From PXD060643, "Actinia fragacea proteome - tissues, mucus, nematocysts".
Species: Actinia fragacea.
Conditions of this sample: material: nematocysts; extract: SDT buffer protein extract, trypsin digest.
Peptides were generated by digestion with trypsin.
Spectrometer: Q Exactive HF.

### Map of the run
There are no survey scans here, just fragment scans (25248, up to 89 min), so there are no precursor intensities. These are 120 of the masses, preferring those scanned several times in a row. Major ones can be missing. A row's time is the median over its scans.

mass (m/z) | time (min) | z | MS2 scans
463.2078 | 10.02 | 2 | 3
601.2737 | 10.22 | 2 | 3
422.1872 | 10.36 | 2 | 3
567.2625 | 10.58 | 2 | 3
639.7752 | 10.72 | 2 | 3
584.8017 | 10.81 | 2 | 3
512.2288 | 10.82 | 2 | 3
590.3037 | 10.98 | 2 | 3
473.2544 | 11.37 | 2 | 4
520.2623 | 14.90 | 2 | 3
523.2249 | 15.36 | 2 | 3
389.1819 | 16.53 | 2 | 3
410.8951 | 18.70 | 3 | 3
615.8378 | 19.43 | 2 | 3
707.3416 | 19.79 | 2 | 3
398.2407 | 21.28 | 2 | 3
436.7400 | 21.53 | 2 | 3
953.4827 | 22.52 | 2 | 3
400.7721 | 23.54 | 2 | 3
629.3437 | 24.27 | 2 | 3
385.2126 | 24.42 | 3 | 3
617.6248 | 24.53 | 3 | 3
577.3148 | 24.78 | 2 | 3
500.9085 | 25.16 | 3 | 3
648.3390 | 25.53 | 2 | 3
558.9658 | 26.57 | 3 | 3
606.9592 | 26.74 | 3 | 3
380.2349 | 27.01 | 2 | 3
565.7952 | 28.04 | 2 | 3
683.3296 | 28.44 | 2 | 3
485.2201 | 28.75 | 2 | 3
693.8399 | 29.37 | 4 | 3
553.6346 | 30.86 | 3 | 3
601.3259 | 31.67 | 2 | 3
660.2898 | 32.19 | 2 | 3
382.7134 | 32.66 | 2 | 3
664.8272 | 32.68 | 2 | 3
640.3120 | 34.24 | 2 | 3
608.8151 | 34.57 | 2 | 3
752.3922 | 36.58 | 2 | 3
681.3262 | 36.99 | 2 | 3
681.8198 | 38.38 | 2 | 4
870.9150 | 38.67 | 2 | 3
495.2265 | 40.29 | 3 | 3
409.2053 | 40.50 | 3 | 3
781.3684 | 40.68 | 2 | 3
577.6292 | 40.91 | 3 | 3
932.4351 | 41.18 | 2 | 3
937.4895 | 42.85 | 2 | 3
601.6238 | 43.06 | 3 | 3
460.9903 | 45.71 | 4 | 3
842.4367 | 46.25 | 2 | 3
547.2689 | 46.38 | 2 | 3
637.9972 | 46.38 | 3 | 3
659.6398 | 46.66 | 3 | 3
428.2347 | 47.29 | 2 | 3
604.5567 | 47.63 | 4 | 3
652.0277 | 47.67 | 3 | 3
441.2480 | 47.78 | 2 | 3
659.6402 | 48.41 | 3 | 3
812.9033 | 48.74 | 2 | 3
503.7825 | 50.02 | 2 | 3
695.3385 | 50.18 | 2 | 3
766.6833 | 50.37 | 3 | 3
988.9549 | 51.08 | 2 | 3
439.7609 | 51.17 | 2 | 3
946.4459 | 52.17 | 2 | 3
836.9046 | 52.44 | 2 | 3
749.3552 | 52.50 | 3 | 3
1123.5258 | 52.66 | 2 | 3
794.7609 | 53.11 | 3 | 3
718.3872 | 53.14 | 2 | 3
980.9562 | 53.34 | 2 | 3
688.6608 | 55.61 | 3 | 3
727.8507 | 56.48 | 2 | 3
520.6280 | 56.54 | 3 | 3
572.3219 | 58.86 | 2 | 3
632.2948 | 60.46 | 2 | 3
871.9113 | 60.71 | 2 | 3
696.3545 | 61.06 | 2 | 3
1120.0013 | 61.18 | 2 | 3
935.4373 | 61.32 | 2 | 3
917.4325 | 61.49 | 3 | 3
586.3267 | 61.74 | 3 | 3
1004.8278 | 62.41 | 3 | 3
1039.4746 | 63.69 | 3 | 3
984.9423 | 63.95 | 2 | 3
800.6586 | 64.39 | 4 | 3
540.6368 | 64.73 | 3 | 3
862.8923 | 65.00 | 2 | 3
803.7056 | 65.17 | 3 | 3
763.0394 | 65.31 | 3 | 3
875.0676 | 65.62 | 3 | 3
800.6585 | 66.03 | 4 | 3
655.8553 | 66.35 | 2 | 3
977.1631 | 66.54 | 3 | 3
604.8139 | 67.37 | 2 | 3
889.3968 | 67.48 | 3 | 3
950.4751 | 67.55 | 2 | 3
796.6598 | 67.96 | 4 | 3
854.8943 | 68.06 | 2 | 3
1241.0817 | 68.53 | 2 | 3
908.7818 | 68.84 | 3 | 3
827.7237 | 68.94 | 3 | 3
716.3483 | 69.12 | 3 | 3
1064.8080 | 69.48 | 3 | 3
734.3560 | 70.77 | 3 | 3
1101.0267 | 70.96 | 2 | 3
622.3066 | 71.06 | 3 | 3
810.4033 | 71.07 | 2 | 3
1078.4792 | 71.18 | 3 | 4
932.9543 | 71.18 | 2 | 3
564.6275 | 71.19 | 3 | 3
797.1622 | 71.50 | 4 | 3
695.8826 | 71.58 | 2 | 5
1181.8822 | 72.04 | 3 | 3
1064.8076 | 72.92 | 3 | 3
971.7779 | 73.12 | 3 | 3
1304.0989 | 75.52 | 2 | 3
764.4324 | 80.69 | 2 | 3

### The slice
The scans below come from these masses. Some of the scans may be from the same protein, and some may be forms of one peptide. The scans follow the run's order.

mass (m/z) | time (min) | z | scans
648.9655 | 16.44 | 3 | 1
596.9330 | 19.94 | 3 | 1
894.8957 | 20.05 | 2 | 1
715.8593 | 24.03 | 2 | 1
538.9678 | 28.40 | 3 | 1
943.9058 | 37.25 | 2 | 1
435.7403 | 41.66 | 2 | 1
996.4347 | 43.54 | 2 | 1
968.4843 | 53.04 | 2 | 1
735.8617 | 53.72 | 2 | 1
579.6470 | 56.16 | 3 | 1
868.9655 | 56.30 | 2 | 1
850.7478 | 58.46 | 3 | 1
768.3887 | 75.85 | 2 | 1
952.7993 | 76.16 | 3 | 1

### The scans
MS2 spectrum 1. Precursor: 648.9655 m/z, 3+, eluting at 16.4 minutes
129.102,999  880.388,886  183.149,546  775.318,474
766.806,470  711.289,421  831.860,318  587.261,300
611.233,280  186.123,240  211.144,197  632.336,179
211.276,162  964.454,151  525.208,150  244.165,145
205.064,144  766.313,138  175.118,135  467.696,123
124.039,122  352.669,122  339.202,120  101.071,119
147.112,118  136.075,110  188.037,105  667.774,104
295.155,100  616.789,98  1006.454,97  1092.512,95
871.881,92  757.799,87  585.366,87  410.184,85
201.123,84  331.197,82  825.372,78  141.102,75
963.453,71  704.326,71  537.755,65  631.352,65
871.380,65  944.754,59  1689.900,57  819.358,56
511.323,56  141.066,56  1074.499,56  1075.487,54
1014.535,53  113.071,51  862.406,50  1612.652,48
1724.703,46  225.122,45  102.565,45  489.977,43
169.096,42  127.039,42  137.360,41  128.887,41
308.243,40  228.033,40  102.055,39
Candidates, best first:
1. GKPIQSIGDDDDDEERR [high, 99%]
Matched peaks: 175.118 y1, 295.155 y4(2+), 704.326 y5, 352.669 y5(2+), 819.358 y6, 410.184 y6(2+), 467.696 y7(2+), 525.208 y8(2+), 611.233 y10(2+), 667.774 y11(2+), 711.289 y12(2+), 775.318 y13(2+), 831.860 y14(2+), 880.388 y15(2+), 587.261 y15(3+), 186.123 b2, 766.313 y13-H2O(2+), 766.806 y13-NH3(2+), 871.380 y15-H2O(2+), 871.881 y15-NH3(2+), 169.096 b2-NH3, 183.149 int PI-CO, 201.123 int SI, 211.144 int PI, 339.202 int PIQ, 101.071 immonium Q, 102.055 immonium E

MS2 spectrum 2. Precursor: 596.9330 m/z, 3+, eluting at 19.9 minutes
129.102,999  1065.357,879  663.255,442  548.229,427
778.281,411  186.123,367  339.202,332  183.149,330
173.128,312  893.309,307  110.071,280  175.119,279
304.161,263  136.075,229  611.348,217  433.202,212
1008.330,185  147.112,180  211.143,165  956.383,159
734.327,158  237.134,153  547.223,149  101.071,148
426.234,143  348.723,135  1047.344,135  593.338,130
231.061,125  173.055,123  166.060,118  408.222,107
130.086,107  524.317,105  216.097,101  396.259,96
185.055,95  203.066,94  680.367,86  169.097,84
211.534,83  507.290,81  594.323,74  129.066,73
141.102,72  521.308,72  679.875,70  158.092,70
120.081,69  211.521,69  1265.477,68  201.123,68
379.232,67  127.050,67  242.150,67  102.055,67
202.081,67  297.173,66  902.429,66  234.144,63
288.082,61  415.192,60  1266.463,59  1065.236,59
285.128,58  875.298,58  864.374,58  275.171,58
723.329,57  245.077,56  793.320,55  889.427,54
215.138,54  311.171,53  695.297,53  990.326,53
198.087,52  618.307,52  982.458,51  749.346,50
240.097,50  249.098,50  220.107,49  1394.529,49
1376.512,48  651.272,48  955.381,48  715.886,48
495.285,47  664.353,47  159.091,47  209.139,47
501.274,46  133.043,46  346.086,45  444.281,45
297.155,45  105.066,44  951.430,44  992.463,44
Against scan 1, the neutral mass is about 156.10 Da lighter. Recurring here: scan 1's b2 and y1. Shifted by that mass: scan 1's y5 to 548.229 (y4 here), y6 to 663.255 (y5 here).
Candidates, best first:
1. GKPIQSIGDDDDDEER [high, 98%]
Matched peaks: 175.119 y1, 304.161 y2, 433.202 y3, 548.229 y4, 663.255 y5, 778.281 y6, 893.309 y7, 1008.330 y8, 1065.357 y9, 1265.477 y11, 186.123 b2, 396.259 b4, 524.317 b5, 611.348 b6, 158.092 y1-NH3, 415.192 y3-H2O, 875.298 y7-H2O, 990.326 y8-H2O, 1047.344 y9-H2O, 1376.512 y12-NH3, 169.097 b2-NH3, 379.232 b4-NH3, 507.290 b5-NH3, 593.338 b6-H2O, 594.323 b6-NH3, 297.173 b6-H2O(2+), 173.055 int GD, 173.128 int SI-CO, 183.149 int PI-CO, 198.087 int QS-H2O, 201.123 int SI, 203.066 int DD-CO, 211.143 int PI, 216.097 int QS, 231.061 int DD, 242.150 int IQ, 245.077 int DE, 288.082 int GDD, 339.202 int PIQ, 346.086 int DDD, 426.234 int PIQS, 101.071 immonium Q, 102.055 immonium E

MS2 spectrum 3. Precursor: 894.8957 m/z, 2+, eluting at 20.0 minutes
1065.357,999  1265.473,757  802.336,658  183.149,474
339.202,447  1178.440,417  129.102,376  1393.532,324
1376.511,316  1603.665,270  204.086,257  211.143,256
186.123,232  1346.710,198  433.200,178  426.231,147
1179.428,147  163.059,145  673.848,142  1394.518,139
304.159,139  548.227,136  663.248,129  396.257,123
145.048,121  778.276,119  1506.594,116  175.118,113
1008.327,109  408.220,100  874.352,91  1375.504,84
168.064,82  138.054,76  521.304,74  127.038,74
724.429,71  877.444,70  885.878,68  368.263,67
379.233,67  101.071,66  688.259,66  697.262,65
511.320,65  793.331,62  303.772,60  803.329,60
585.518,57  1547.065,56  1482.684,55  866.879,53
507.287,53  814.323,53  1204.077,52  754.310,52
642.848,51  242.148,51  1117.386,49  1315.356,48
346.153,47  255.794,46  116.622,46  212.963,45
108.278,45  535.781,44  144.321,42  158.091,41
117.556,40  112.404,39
The same neutral mass as scan 2, at another charge and at about the same time. The peaks in common include that scan's y2, y3, y4, y5, y6, y8, y9 and y11.
Candidates, best first:
1. GKPIQSIGDDDDDEER [high, 99%]
Matched peaks: 175.118 y1, 304.159 y2, 433.200 y3, 548.227 y4, 663.248 y5, 778.276 y6, 1008.327 y8, 1065.357 y9, 1178.440 y10, 1265.473 y11, 1393.532 y12, 697.262 y12(2+), 1506.594 y13, 1603.665 y14, 802.336 y14(2+), 186.123 b2, 396.257 b4, 724.429 b7, 158.091 y1-NH3, 1375.504 y12-H2O, 1376.511 y12-NH3, 688.259 y12-H2O(2+), 793.331 y14-H2O(2+), 379.233 b4-NH3, 507.287 b5-NH3, 368.263 a4, 885.878 parent-H2O(2+), 183.149 int PI-CO, 211.143 int PI, 242.148 int IQ, 339.202 int PIQ, 426.231 int PIQS, 101.071 immonium Q

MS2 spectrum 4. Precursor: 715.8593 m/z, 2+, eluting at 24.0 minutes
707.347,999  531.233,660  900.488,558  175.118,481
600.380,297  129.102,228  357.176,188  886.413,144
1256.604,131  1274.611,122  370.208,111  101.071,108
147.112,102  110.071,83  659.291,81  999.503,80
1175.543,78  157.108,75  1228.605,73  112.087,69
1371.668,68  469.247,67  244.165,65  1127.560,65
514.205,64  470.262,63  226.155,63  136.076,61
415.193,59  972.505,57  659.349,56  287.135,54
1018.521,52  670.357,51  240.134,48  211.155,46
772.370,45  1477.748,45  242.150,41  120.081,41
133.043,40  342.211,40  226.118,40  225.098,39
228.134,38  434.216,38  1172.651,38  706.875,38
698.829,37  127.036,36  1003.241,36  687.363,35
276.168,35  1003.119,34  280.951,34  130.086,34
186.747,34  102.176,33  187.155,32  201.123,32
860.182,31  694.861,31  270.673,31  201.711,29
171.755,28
Candidates, best first:
1. RVC(+57.02)DQLNIQER [high, 99%]
Matched peaks: 175.118 y1, 659.349 y5, 900.488 y7, 1175.543 y9, 1274.611 y10, 531.233 b4, 659.291 b5, 772.370 b6, 886.413 b7, 999.503 b8, 1127.560 b9, 1256.604 b10, 157.108 y1-H2O, 287.135 y2-NH3, 415.193 y3-NH3, 514.205 b4-NH3, 1228.605 a10, 707.347 parent-NH3(2+), 228.134 int LN, 242.150 int QL, 357.176 int DQL, 101.071 immonium Q, 112.087 immonium R-NH3, 133.043 immonium C(cam)

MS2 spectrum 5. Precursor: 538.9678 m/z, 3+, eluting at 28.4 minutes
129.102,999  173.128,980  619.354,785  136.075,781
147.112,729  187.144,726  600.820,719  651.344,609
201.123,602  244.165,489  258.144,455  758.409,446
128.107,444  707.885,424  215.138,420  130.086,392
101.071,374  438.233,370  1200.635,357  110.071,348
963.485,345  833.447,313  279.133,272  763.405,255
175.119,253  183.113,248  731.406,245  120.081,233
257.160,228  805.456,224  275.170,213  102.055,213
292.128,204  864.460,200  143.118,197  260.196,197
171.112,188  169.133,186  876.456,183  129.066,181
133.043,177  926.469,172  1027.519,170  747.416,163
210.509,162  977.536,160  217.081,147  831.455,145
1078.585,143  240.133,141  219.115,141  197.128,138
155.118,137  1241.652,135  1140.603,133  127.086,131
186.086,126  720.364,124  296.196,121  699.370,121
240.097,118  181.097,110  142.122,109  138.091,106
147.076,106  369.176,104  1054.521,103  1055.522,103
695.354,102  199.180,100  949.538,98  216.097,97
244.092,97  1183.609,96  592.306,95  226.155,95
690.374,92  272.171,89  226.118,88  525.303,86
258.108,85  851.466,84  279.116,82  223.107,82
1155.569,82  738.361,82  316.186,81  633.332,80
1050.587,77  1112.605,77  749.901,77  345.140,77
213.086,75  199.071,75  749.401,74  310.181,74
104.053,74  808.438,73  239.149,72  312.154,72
Candidates, best first:
1. VTITPSREPPVYQK [high, 99%]
Matched peaks: 147.112 y1, 275.170 y2, 138.091 y2(2+), 438.233 y3, 731.406 y6, 1200.635 y10, 600.820 y10(2+), 651.344 y11(2+), 707.885 y12(2+), 758.409 y13(2+), 201.123 b2, 1078.585 b10, 129.102 y1-H2O, 130.086 y1-NH3, 257.160 y2-H2O, 258.144 y2-NH3, 1183.609 y10-NH3, 592.306 y10-NH3(2+), 699.370 y12-NH3(2+), 749.401 y13-H2O(2+), 749.901 y13-NH3(2+), 183.113 b2-H2O, 296.196 b3-H2O, 173.128 a2, 1050.587 a10, 316.186 int TIT, 101.071 immonium Q, 102.055 immonium E, 136.075 immonium Y

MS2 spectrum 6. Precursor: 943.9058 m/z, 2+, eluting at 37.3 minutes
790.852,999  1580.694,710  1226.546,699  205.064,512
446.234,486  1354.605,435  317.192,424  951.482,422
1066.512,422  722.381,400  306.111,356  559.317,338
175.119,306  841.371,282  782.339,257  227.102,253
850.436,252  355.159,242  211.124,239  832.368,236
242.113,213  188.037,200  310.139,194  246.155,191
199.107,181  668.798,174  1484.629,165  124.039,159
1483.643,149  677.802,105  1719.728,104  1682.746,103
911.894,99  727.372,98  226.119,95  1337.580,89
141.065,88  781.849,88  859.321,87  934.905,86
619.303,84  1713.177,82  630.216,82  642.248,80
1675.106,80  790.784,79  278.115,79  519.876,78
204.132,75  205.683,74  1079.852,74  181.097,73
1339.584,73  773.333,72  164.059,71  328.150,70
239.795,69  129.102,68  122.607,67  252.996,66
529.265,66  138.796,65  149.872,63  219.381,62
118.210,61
Candidates, best first:
1. GM(+15.99)TPEQC(+57.02)DTQYLEAAR isolated at M+1 [high, 99%]
Matched peaks: 175.119 y1, 246.155 y2, 317.192 y3, 446.234 y4, 559.317 y5, 722.381 y6, 850.436 y7, 951.482 y8, 1066.512 y9, 1226.546 y10, 1354.605 y11, 677.802 y11(2+), 1483.643 y12, 1580.694 y13, 790.852 y13(2+), 841.371 y14(2+), 205.064 b2, 306.111 b3, 1337.580 y11-NH3, 668.798 y11-H2O(2+), 781.849 y13-H2O(2+), 782.339 y13-NH3(2+), 832.368 y14-H2O(2+), 141.065 b2-CH4SO, 242.113 b3-CH4SO, 642.248 b6-H2O, 278.115 a3, 181.097 int TP-H2O, 199.107 int TP, 227.102 int PE, 310.139 int TPE-H2O, 328.150 int TPE, 355.159 int PEQ, 630.216 int PEQC(+57.02)D

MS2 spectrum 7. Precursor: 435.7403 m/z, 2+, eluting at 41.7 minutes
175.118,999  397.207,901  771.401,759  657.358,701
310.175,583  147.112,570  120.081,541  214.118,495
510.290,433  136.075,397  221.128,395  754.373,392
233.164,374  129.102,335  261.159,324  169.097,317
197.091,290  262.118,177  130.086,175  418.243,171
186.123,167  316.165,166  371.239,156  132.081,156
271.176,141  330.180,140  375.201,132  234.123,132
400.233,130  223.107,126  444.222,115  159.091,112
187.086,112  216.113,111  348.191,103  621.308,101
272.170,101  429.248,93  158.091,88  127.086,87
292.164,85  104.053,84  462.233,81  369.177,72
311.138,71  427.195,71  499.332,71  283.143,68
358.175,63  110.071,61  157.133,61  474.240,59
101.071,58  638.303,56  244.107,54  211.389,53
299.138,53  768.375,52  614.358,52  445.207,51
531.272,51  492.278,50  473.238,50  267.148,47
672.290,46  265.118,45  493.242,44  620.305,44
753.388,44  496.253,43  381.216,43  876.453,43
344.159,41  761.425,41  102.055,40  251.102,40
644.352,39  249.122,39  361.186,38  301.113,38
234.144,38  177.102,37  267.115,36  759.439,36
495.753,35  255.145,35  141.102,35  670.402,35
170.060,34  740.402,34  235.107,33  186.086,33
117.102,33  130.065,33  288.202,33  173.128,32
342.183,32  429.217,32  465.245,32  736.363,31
Candidates, best first:
1. VNFLSYK [high, 99%]
Matched peaks: 147.112 y1, 310.175 y2, 397.207 y3, 510.290 y4, 657.358 y5, 771.401 y6, 214.118 b2, 361.186 b3, 129.102 y1-H2O, 130.086 y1-NH3, 292.164 y2-H2O, 492.278 y4-H2O, 753.388 y6-H2O, 754.373 y6-NH3, 197.091 b2-NH3, 344.159 b3-NH3, 186.123 a2, 223.107 int SY-CO, 233.164 int FL-CO, 234.123 int NF-CO, 251.102 int SY, 261.159 int FL, 262.118 int NF, 330.180 int FLS-H2O, 348.191 int FLS, 375.201 int NFL, 462.233 int NFLS, 120.081 immonium F, 136.075 immonium Y

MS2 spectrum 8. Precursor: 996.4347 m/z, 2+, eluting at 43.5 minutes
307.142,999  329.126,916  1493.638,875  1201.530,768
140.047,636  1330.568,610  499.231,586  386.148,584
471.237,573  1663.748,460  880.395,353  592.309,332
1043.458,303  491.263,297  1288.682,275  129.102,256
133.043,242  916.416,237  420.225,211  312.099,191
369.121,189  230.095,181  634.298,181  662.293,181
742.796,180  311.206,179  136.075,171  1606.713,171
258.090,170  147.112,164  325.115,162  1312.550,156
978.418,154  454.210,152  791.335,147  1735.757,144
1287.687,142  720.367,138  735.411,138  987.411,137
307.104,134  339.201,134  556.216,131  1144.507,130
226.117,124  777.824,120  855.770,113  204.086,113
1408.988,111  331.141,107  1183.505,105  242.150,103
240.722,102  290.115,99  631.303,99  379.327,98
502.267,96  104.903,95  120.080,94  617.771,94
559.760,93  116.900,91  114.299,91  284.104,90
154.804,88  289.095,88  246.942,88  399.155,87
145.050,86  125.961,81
Candidates, best first:
1. C(+57.02)PAGLYEGTYC(+57.02)QTAIC(+57.02)K [high, 99%]
Matched peaks: 147.112 y1, 307.142 y2, 420.225 y3, 491.263 y4, 592.309 y5, 720.367 y6, 880.395 y7, 1043.458 y8, 1144.507 y9, 1201.530 y10, 1330.568 y11, 1493.638 y12, 1606.713 y13, 1663.748 y14, 916.416 y16(2+), 258.090 b2, 329.126 b3, 386.148 b4, 499.231 b5, 662.293 b6, 791.335 b7, 129.102 y1-H2O, 290.115 y2-NH3, 1312.550 y11-H2O, 133.043 a1, 230.095 a2, 471.237 a5, 634.298 a6, 226.117 int PAG, 242.150 int AGL, 289.095 int C(+57.02)Q, 339.201 int PAGL, 502.267 int PAGLY, 631.303 int PAGLYE, 136.075 immonium Y

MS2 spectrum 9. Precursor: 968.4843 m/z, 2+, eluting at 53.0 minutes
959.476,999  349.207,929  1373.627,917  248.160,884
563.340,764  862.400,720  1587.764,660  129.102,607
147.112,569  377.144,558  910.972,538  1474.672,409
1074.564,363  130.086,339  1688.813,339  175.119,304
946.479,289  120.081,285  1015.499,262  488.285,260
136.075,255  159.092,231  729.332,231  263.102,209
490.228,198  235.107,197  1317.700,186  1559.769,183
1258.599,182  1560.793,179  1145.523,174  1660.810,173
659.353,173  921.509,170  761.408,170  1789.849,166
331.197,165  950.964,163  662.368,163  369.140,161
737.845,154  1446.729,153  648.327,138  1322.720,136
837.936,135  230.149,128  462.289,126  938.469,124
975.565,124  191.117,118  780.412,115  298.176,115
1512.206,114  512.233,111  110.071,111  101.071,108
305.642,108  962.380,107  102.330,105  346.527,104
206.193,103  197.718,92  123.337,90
Candidates, best first:
1. DFNIESRPGELDTLTTK [high, 99%]
Matched peaks: 147.112 y1, 248.160 y2, 349.207 y3, 462.289 y4, 563.340 y5, 1074.564 y10, 1317.700 y12, 659.353 y12(2+), 1446.729 y13, 780.412 y14(2+), 910.972 y16(2+), 263.102 b2, 377.144 b3, 490.228 b4, 862.400 b7, 1145.523 b10, 1258.599 b11, 1373.627 b12, 1474.672 b13, 737.845 b13(2+), 1587.764 b14, 1688.813 b15, 1789.849 b16, 129.102 y1-H2O, 130.086 y1-NH3, 230.149 y2-H2O, 331.197 y3-H2O, 729.332 b13-NH3(2+), 235.107 a2, 1559.769 a14, 1660.810 a15, 512.233 int PGELD, 120.081 immonium F

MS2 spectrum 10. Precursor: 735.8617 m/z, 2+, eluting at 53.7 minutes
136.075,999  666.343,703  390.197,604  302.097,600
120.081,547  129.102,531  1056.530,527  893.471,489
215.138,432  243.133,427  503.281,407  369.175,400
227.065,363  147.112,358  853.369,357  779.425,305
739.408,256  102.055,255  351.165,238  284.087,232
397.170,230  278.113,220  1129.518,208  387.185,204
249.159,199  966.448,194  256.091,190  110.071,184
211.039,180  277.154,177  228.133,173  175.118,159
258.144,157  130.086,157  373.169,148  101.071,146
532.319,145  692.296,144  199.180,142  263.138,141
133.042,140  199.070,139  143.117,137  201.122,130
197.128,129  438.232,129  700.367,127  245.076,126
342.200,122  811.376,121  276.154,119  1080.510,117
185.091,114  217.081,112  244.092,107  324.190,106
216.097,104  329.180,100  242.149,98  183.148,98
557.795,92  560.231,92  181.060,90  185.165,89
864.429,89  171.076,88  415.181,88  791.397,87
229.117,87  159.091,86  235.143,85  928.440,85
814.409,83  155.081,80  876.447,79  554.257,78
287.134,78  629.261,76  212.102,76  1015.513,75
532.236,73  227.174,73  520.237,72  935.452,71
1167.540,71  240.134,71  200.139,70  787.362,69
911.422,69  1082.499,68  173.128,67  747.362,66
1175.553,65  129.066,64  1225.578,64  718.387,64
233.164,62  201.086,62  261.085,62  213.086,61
Candidates, best first:
1. EDGLYNIYINEK [high, 99%]
Matched peaks: 147.112 y1, 276.154 y2, 390.197 y3, 503.281 y4, 666.343 y5, 779.425 y6, 893.471 y7, 1056.530 y8, 245.076 b2, 302.097 b3, 415.181 b4, 129.102 y1-H2O, 130.086 y1-NH3, 258.144 y2-H2O, 373.169 y3-NH3, 876.447 y7-NH3, 438.232 y7-H2O(2+), 227.065 b2-H2O, 284.087 b3-H2O, 397.170 b4-H2O, 560.231 b5-H2O, 787.362 b7-H2O, 102.055 a1, 217.081 a2, 387.185 a4, 200.139 int NI-CO, 216.097 int NE-CO, 228.133 int NI, 244.092 int NE, 249.159 int LY-CO, 277.154 int LY, 278.113 int YN, 520.237 int YINE, 554.257 int YNIY, 136.075 immonium Y

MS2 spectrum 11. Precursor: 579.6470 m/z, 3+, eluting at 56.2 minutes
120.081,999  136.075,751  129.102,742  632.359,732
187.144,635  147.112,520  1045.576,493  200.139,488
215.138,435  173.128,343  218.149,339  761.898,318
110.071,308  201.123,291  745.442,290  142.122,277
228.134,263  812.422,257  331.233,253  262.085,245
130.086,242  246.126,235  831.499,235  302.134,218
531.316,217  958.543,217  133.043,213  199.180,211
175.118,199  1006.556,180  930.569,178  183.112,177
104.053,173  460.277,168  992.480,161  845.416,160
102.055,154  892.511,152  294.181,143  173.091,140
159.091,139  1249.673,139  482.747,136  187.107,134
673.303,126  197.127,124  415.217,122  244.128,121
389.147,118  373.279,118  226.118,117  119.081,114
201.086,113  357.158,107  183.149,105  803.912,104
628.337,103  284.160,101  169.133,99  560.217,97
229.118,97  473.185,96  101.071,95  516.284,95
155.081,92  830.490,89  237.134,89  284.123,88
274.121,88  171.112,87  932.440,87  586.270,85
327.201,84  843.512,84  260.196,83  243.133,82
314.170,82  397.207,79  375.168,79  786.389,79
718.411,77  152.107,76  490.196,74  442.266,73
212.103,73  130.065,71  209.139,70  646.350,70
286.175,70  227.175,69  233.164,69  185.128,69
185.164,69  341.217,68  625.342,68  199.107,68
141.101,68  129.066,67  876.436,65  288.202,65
Candidates, best first:
1. ITC(+57.02)LDKNFLTAELAK [high, 99%]
Matched peaks: 147.112 y1, 218.149 y2, 331.233 y3, 460.277 y4, 531.316 y5, 632.359 y6, 745.442 y7, 892.511 y8, 1006.556 y9, 1249.673 y11, 625.342 y11(2+), 761.898 y13(2+), 812.422 y14(2+), 215.138 b2, 375.168 b3, 845.416 b7, 992.480 b8, 129.102 y1-H2O, 130.086 y1-NH3, 200.139 y2-H2O, 201.123 y2-NH3, 442.266 y4-H2O, 803.912 y14-NH3(2+), 197.127 b2-H2O, 357.158 b3-H2O, 187.144 a2, 284.123 int TAE-H2O, 286.175 int LTA, 302.134 int TAE, 314.170 int AEL, 389.147 int C(+57.02)LD, 415.217 int LTAE, 490.196 int TC(+57.02)LD, 102.055 immonium E, 120.081 immonium F, 133.043 immonium C(cam)
Probably co-isolated: ISDDELIIIK/2 at m/z 579.83, with 260.196 y2, 373.279 y3, 560.217 b5, 673.303 b6, 786.389 b7, 843.512 y7, 958.543 y8, 1045.576 y9

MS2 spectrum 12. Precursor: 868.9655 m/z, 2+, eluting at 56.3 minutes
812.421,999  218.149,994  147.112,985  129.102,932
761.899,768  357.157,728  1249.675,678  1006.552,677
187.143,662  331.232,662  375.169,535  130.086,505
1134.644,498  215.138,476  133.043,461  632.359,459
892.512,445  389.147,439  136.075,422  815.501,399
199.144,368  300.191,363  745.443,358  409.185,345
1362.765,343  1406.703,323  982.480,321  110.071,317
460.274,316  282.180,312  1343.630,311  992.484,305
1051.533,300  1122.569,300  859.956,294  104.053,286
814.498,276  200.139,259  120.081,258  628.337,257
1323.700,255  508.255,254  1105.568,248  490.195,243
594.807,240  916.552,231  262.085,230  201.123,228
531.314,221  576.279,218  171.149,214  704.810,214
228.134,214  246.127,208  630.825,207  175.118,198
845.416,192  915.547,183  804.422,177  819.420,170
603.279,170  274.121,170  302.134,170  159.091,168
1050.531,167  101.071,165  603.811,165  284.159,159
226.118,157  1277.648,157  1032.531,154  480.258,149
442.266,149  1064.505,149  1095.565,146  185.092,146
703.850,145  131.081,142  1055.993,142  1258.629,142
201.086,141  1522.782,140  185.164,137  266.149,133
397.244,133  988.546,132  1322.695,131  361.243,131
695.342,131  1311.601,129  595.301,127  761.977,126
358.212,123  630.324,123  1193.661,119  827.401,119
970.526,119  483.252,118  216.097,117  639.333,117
The same neutral mass as scan 11, in a different charge state and at about the same time. The peaks in common include that scan's y5, y6, y7, y8, y9, y11, y13(2+) and y14(2+).
Candidates, best first:
1. ITC(+57.02)LDKNFLTAELAK [high, 99%]
Matched peaks: 147.112 y1, 218.149 y2, 331.232 y3, 460.274 y4, 531.314 y5, 632.359 y6, 745.443 y7, 892.512 y8, 1006.552 y9, 1134.644 y10, 1249.675 y11, 1362.765 y12, 1522.782 y13, 761.899 y13(2+), 812.421 y14(2+), 215.138 b2, 375.169 b3, 603.279 b5, 845.416 b7, 992.484 b8, 1105.568 b9, 603.811 b10(2+), 1277.648 b11, 639.333 b11(2+), 1406.703 b12, 703.850 b12(2+), 129.102 y1-H2O, 130.086 y1-NH3, 200.139 y2-H2O, 201.123 y2-NH3, 442.266 y4-H2O, 988.546 y9-H2O, 357.157 b3-H2O, 827.401 b7-H2O, 594.807 b10-H2O(2+), 595.301 b10-NH3(2+), 630.324 b11-H2O(2+), 695.342 b12-NH3(2+), 187.143 a2, 859.956 parent-H2O(2+), 201.086 int AE, 246.127 int C(+57.02)L-CO, 262.085 int TC(+57.02), 274.121 int C(+57.02)L, 302.134 int TAE, 389.147 int C(+57.02)LD, 490.195 int TC(+57.02)LD, 120.081 immonium F, 133.043 immonium C(cam)

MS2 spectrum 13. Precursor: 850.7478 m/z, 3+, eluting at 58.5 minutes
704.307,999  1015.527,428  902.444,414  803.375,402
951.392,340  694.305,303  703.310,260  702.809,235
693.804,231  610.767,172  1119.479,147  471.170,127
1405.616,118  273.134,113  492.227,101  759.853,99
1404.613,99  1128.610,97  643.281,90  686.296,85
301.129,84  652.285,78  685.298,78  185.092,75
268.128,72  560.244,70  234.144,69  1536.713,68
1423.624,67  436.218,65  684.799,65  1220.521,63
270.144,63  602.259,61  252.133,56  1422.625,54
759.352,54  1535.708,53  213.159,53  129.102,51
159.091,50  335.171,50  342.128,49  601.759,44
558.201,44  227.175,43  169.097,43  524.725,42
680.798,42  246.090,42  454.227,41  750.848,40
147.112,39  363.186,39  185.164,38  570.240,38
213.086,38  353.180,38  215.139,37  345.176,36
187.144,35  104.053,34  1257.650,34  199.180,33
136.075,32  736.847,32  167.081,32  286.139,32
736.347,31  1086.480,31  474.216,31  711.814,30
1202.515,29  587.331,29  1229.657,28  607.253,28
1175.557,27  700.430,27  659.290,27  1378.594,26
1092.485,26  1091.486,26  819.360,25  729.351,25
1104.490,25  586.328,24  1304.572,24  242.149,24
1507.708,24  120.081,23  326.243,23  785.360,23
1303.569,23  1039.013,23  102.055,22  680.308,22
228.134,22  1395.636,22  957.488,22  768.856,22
Candidates, best first:
1. NWSDRYEPATTTIIVVPDEESK [high, 99%]
Matched peaks: 147.112 y1, 234.144 y2, 363.186 y3, 492.227 y4, 607.253 y5, 704.307 y6, 803.375 y7, 902.444 y8, 1015.527 y9, 1128.610 y10, 1229.657 y11, 301.129 b2, 659.290 b5, 951.392 b7, 524.725 b8(2+), 1119.479 b9, 560.244 b9(2+), 1220.521 b10, 610.767 b10(2+), 1422.625 b12, 711.814 b12(2+), 1535.708 b13, 129.102 y1-H2O, 345.176 y3-H2O, 474.216 y4-H2O, 686.296 y6-H2O, 785.360 y7-H2O, 1202.515 b10-H2O, 601.759 b10-H2O(2+), 602.259 b10-NH3(2+), 1303.569 b11-H2O, 652.285 b11-H2O(2+), 1404.613 b12-H2O, 702.809 b12-H2O(2+), 759.352 b13-H2O(2+), 273.134 a2, 1091.486 a9, 1507.708 a13, 169.097 int PA, 185.092 int PD-CO, 185.164 int IV-CO, 187.144 int TI-CO, 199.180 int II-CO, 213.086 int PD, 213.159 int IV, 215.139 int TI, 227.175 int II, 252.133 int PAT-H2O, 270.144 int PAT, 326.243 int IIV, 342.128 int PDE, 471.170 int PDEE, 558.201 int PDEES, 102.055 immonium E, 136.075 immonium Y, 159.091 immonium W, 703.310 b12-H2O(2+) isotope, 1092.485 a9 isotope, 1304.572 b11-H2O isotope, 1405.616 b12-H2O isotope, 1423.624 b12 isotope, 1536.713 b13 isotope

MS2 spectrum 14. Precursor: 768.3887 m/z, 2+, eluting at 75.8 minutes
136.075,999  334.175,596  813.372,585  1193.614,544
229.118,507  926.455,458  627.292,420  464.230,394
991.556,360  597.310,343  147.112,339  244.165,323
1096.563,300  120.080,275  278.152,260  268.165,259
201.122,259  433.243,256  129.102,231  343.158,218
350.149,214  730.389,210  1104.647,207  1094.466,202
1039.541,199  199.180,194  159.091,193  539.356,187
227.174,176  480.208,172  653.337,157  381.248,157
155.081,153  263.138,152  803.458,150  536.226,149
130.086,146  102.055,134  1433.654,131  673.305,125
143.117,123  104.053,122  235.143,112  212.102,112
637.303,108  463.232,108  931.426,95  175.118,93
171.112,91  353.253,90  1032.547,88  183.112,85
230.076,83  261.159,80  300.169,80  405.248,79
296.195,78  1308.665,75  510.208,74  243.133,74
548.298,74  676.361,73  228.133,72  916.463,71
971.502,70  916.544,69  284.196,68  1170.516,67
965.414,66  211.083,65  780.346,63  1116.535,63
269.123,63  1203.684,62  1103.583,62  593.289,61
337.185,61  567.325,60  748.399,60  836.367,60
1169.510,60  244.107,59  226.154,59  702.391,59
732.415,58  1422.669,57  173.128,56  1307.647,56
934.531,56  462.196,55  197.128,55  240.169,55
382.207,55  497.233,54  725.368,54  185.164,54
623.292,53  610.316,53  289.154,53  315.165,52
Candidates, best first:
1. LDNPGLIWYWMK [high, 99%]
Matched peaks: 147.112 y1, 278.152 y2, 464.230 y3, 627.292 y4, 813.372 y5, 926.455 y6, 1039.541 y7, 1096.563 y8, 1193.614 y9, 597.310 y9(2+), 1307.647 y10, 1422.669 y11, 229.118 b2, 343.158 b3, 497.233 b5, 610.316 b6, 129.102 y1-H2O, 130.086 y1-NH3, 480.208 b5-NH3, 593.289 b6-NH3, 201.122 a2, 315.165 a3, 143.117 int GL-CO, 155.081 int PG, 171.112 int GL, 199.180 int LI-CO, 212.102 int NP, 227.174 int LI, 230.076 int DN, 268.165 int PGL, 269.123 int NPG, 284.196 int GLI, 300.169 int IW, 350.149 int WY, 381.248 int PGLI, 382.207 int NPGL, 463.232 int IWY, 536.226 int WYW, 567.325 int PGLIW, 730.389 int PGLIWY, 104.053 immonium M, 136.075 immonium Y, 159.091 immonium W
Probably co-isolated: RADQAMYEELYYDFSPFR/3 at m/z 767.68, with 175.118 y1, 653.337 y5, 673.305 b6, 836.367 b7, 931.426 y7, 965.414 b8

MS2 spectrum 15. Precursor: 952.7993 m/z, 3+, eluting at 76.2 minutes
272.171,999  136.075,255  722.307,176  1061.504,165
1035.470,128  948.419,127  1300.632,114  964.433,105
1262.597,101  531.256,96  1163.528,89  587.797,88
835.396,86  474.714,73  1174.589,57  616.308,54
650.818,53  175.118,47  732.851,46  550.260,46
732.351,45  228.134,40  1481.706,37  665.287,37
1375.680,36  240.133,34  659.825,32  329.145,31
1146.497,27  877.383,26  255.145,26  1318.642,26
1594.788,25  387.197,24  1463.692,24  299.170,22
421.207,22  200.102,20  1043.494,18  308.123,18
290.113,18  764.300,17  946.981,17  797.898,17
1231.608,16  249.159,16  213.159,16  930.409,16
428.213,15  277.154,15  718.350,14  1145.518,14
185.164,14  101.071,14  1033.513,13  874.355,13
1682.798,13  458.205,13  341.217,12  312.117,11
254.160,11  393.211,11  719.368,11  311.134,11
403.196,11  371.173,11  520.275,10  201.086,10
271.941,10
Candidates, best first:
1. LPC(+57.02)SFGSQALLGSYIVQAELGDYDPR [fairly high, 95%]
Matched peaks: 175.118 y1, 272.171 y2, 387.197 y3, 550.260 y4, 665.287 y5, 722.307 y6, 835.396 y7, 964.433 y8, 1035.470 y9, 1163.528 y10, 1262.597 y11, 1375.680 y12, 1682.798 y15, 371.173 b3, 458.205 b4, 877.383 b8, 948.419 b9, 1061.504 b10, 1174.589 b11, 1231.608 b12, 1318.642 b13, 1481.706 b14, 1594.788 b15, 254.160 y2-H2O, 255.145 y2-NH3, 1145.518 y10-H2O, 1146.497 y10-NH3, 930.409 b9-H2O, 1043.494 b10-H2O, 1300.632 b13-H2O, 1463.692 b14-H2O, 1033.513 a10, 185.164 int IV-CO, 200.102 int QA, 201.086 int AE, 213.159 int IV, 228.134 int VQ, 249.159 int YI-CO, 277.154 int YI, 290.113 int GSY-H2O, 299.170 int VQA, 308.123 int GSY, 311.134 int QAE-H2O, 329.145 int QAE, 341.217 int IVQ, 421.207 int LGSY, 428.213 int VQAE, 101.071 immonium Q, 136.075 immonium Y

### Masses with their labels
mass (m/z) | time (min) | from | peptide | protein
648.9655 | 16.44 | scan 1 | GKPIQSIGDDDDDEERR | Band 4.1-like protein 1 (A0A6P8HGD4)
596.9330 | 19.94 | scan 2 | GKPIQSIGDDDDDEER | Band 4.1-like protein 1 (A0A6P8HGD4)
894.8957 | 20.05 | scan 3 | GKPIQSIGDDDDDEER | Band 4.1-like protein 1 (A0A6P8HGD4)
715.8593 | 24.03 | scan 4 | RVC(+57.02)DQLNIQER | Band 4.1-like protein 1 (A0A6P8HGD4)
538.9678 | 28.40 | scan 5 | VTITPSREPPVYQK | Band 4.1-like protein 1 (A0A6P8HGD4)
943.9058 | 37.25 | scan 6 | GM(+15.99)TPEQC(+57.02)DTQYLEAAR isolated at M+1 | Band 4.1-like protein 1 (A0A6P8HGD4)
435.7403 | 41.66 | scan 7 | VNFLSYK | Band 4.1-like protein 1 (A0A6P8HGD4)
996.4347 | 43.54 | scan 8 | C(+57.02)PAGLYEGTYC(+57.02)QTAIC(+57.02)K | Uncharacterized protein LOC116292757 (A0A6P8HHW8)
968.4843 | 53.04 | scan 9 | DFNIESRPGELDTLTTK | Band 4.1-like protein 1 (A0A6P8HGD4)
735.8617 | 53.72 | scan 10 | EDGLYNIYINEK | Uncharacterized protein LOC116292757 (A0A6P8HHW8)
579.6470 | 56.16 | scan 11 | ITC(+57.02)LDKNFLTAELAK | Band 4.1-like protein 1 (A0A6P8HGD4)
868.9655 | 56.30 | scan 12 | ITC(+57.02)LDKNFLTAELAK | Band 4.1-like protein 1 (A0A6P8HGD4)
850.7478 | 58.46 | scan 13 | NWSDRYEPATTTIIVVPDEESK | Band 4.1-like protein 1 (A0A6P8HGD4)
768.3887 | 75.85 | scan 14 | LDNPGLIWYWMK | Uncharacterized protein LOC116292757 (A0A6P8HHW8)
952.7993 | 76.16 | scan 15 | LPC(+57.02)SFGSQALLGSYIVQAELGDYDPR | Band 4.1-like protein 1 (A0A6P8HGD4)

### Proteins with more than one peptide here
- Scans 1, 2, 3, 4, 5, 6, 7, 9, 11, 12, 13 and 15: 10 peptides of Band 4.1-like protein 1 (LOC116288924, A0A6P8HGD4, Actinia tenebrosa). These scans cover residues 33-47, 57-67, 136-161, 194-209, 255-261, 264-280, 358-379, 605-621 and 703-716 of its 938 residues.
- Scans 8, 10 and 14: 3 peptides of Uncharacterized protein LOC116292757 (LOC116292757, A0A6P8HHW8, Actinia tenebrosa). These scans cover residues 2116-2127, 2292-2303 and 2467-2483 of its 2524 residues.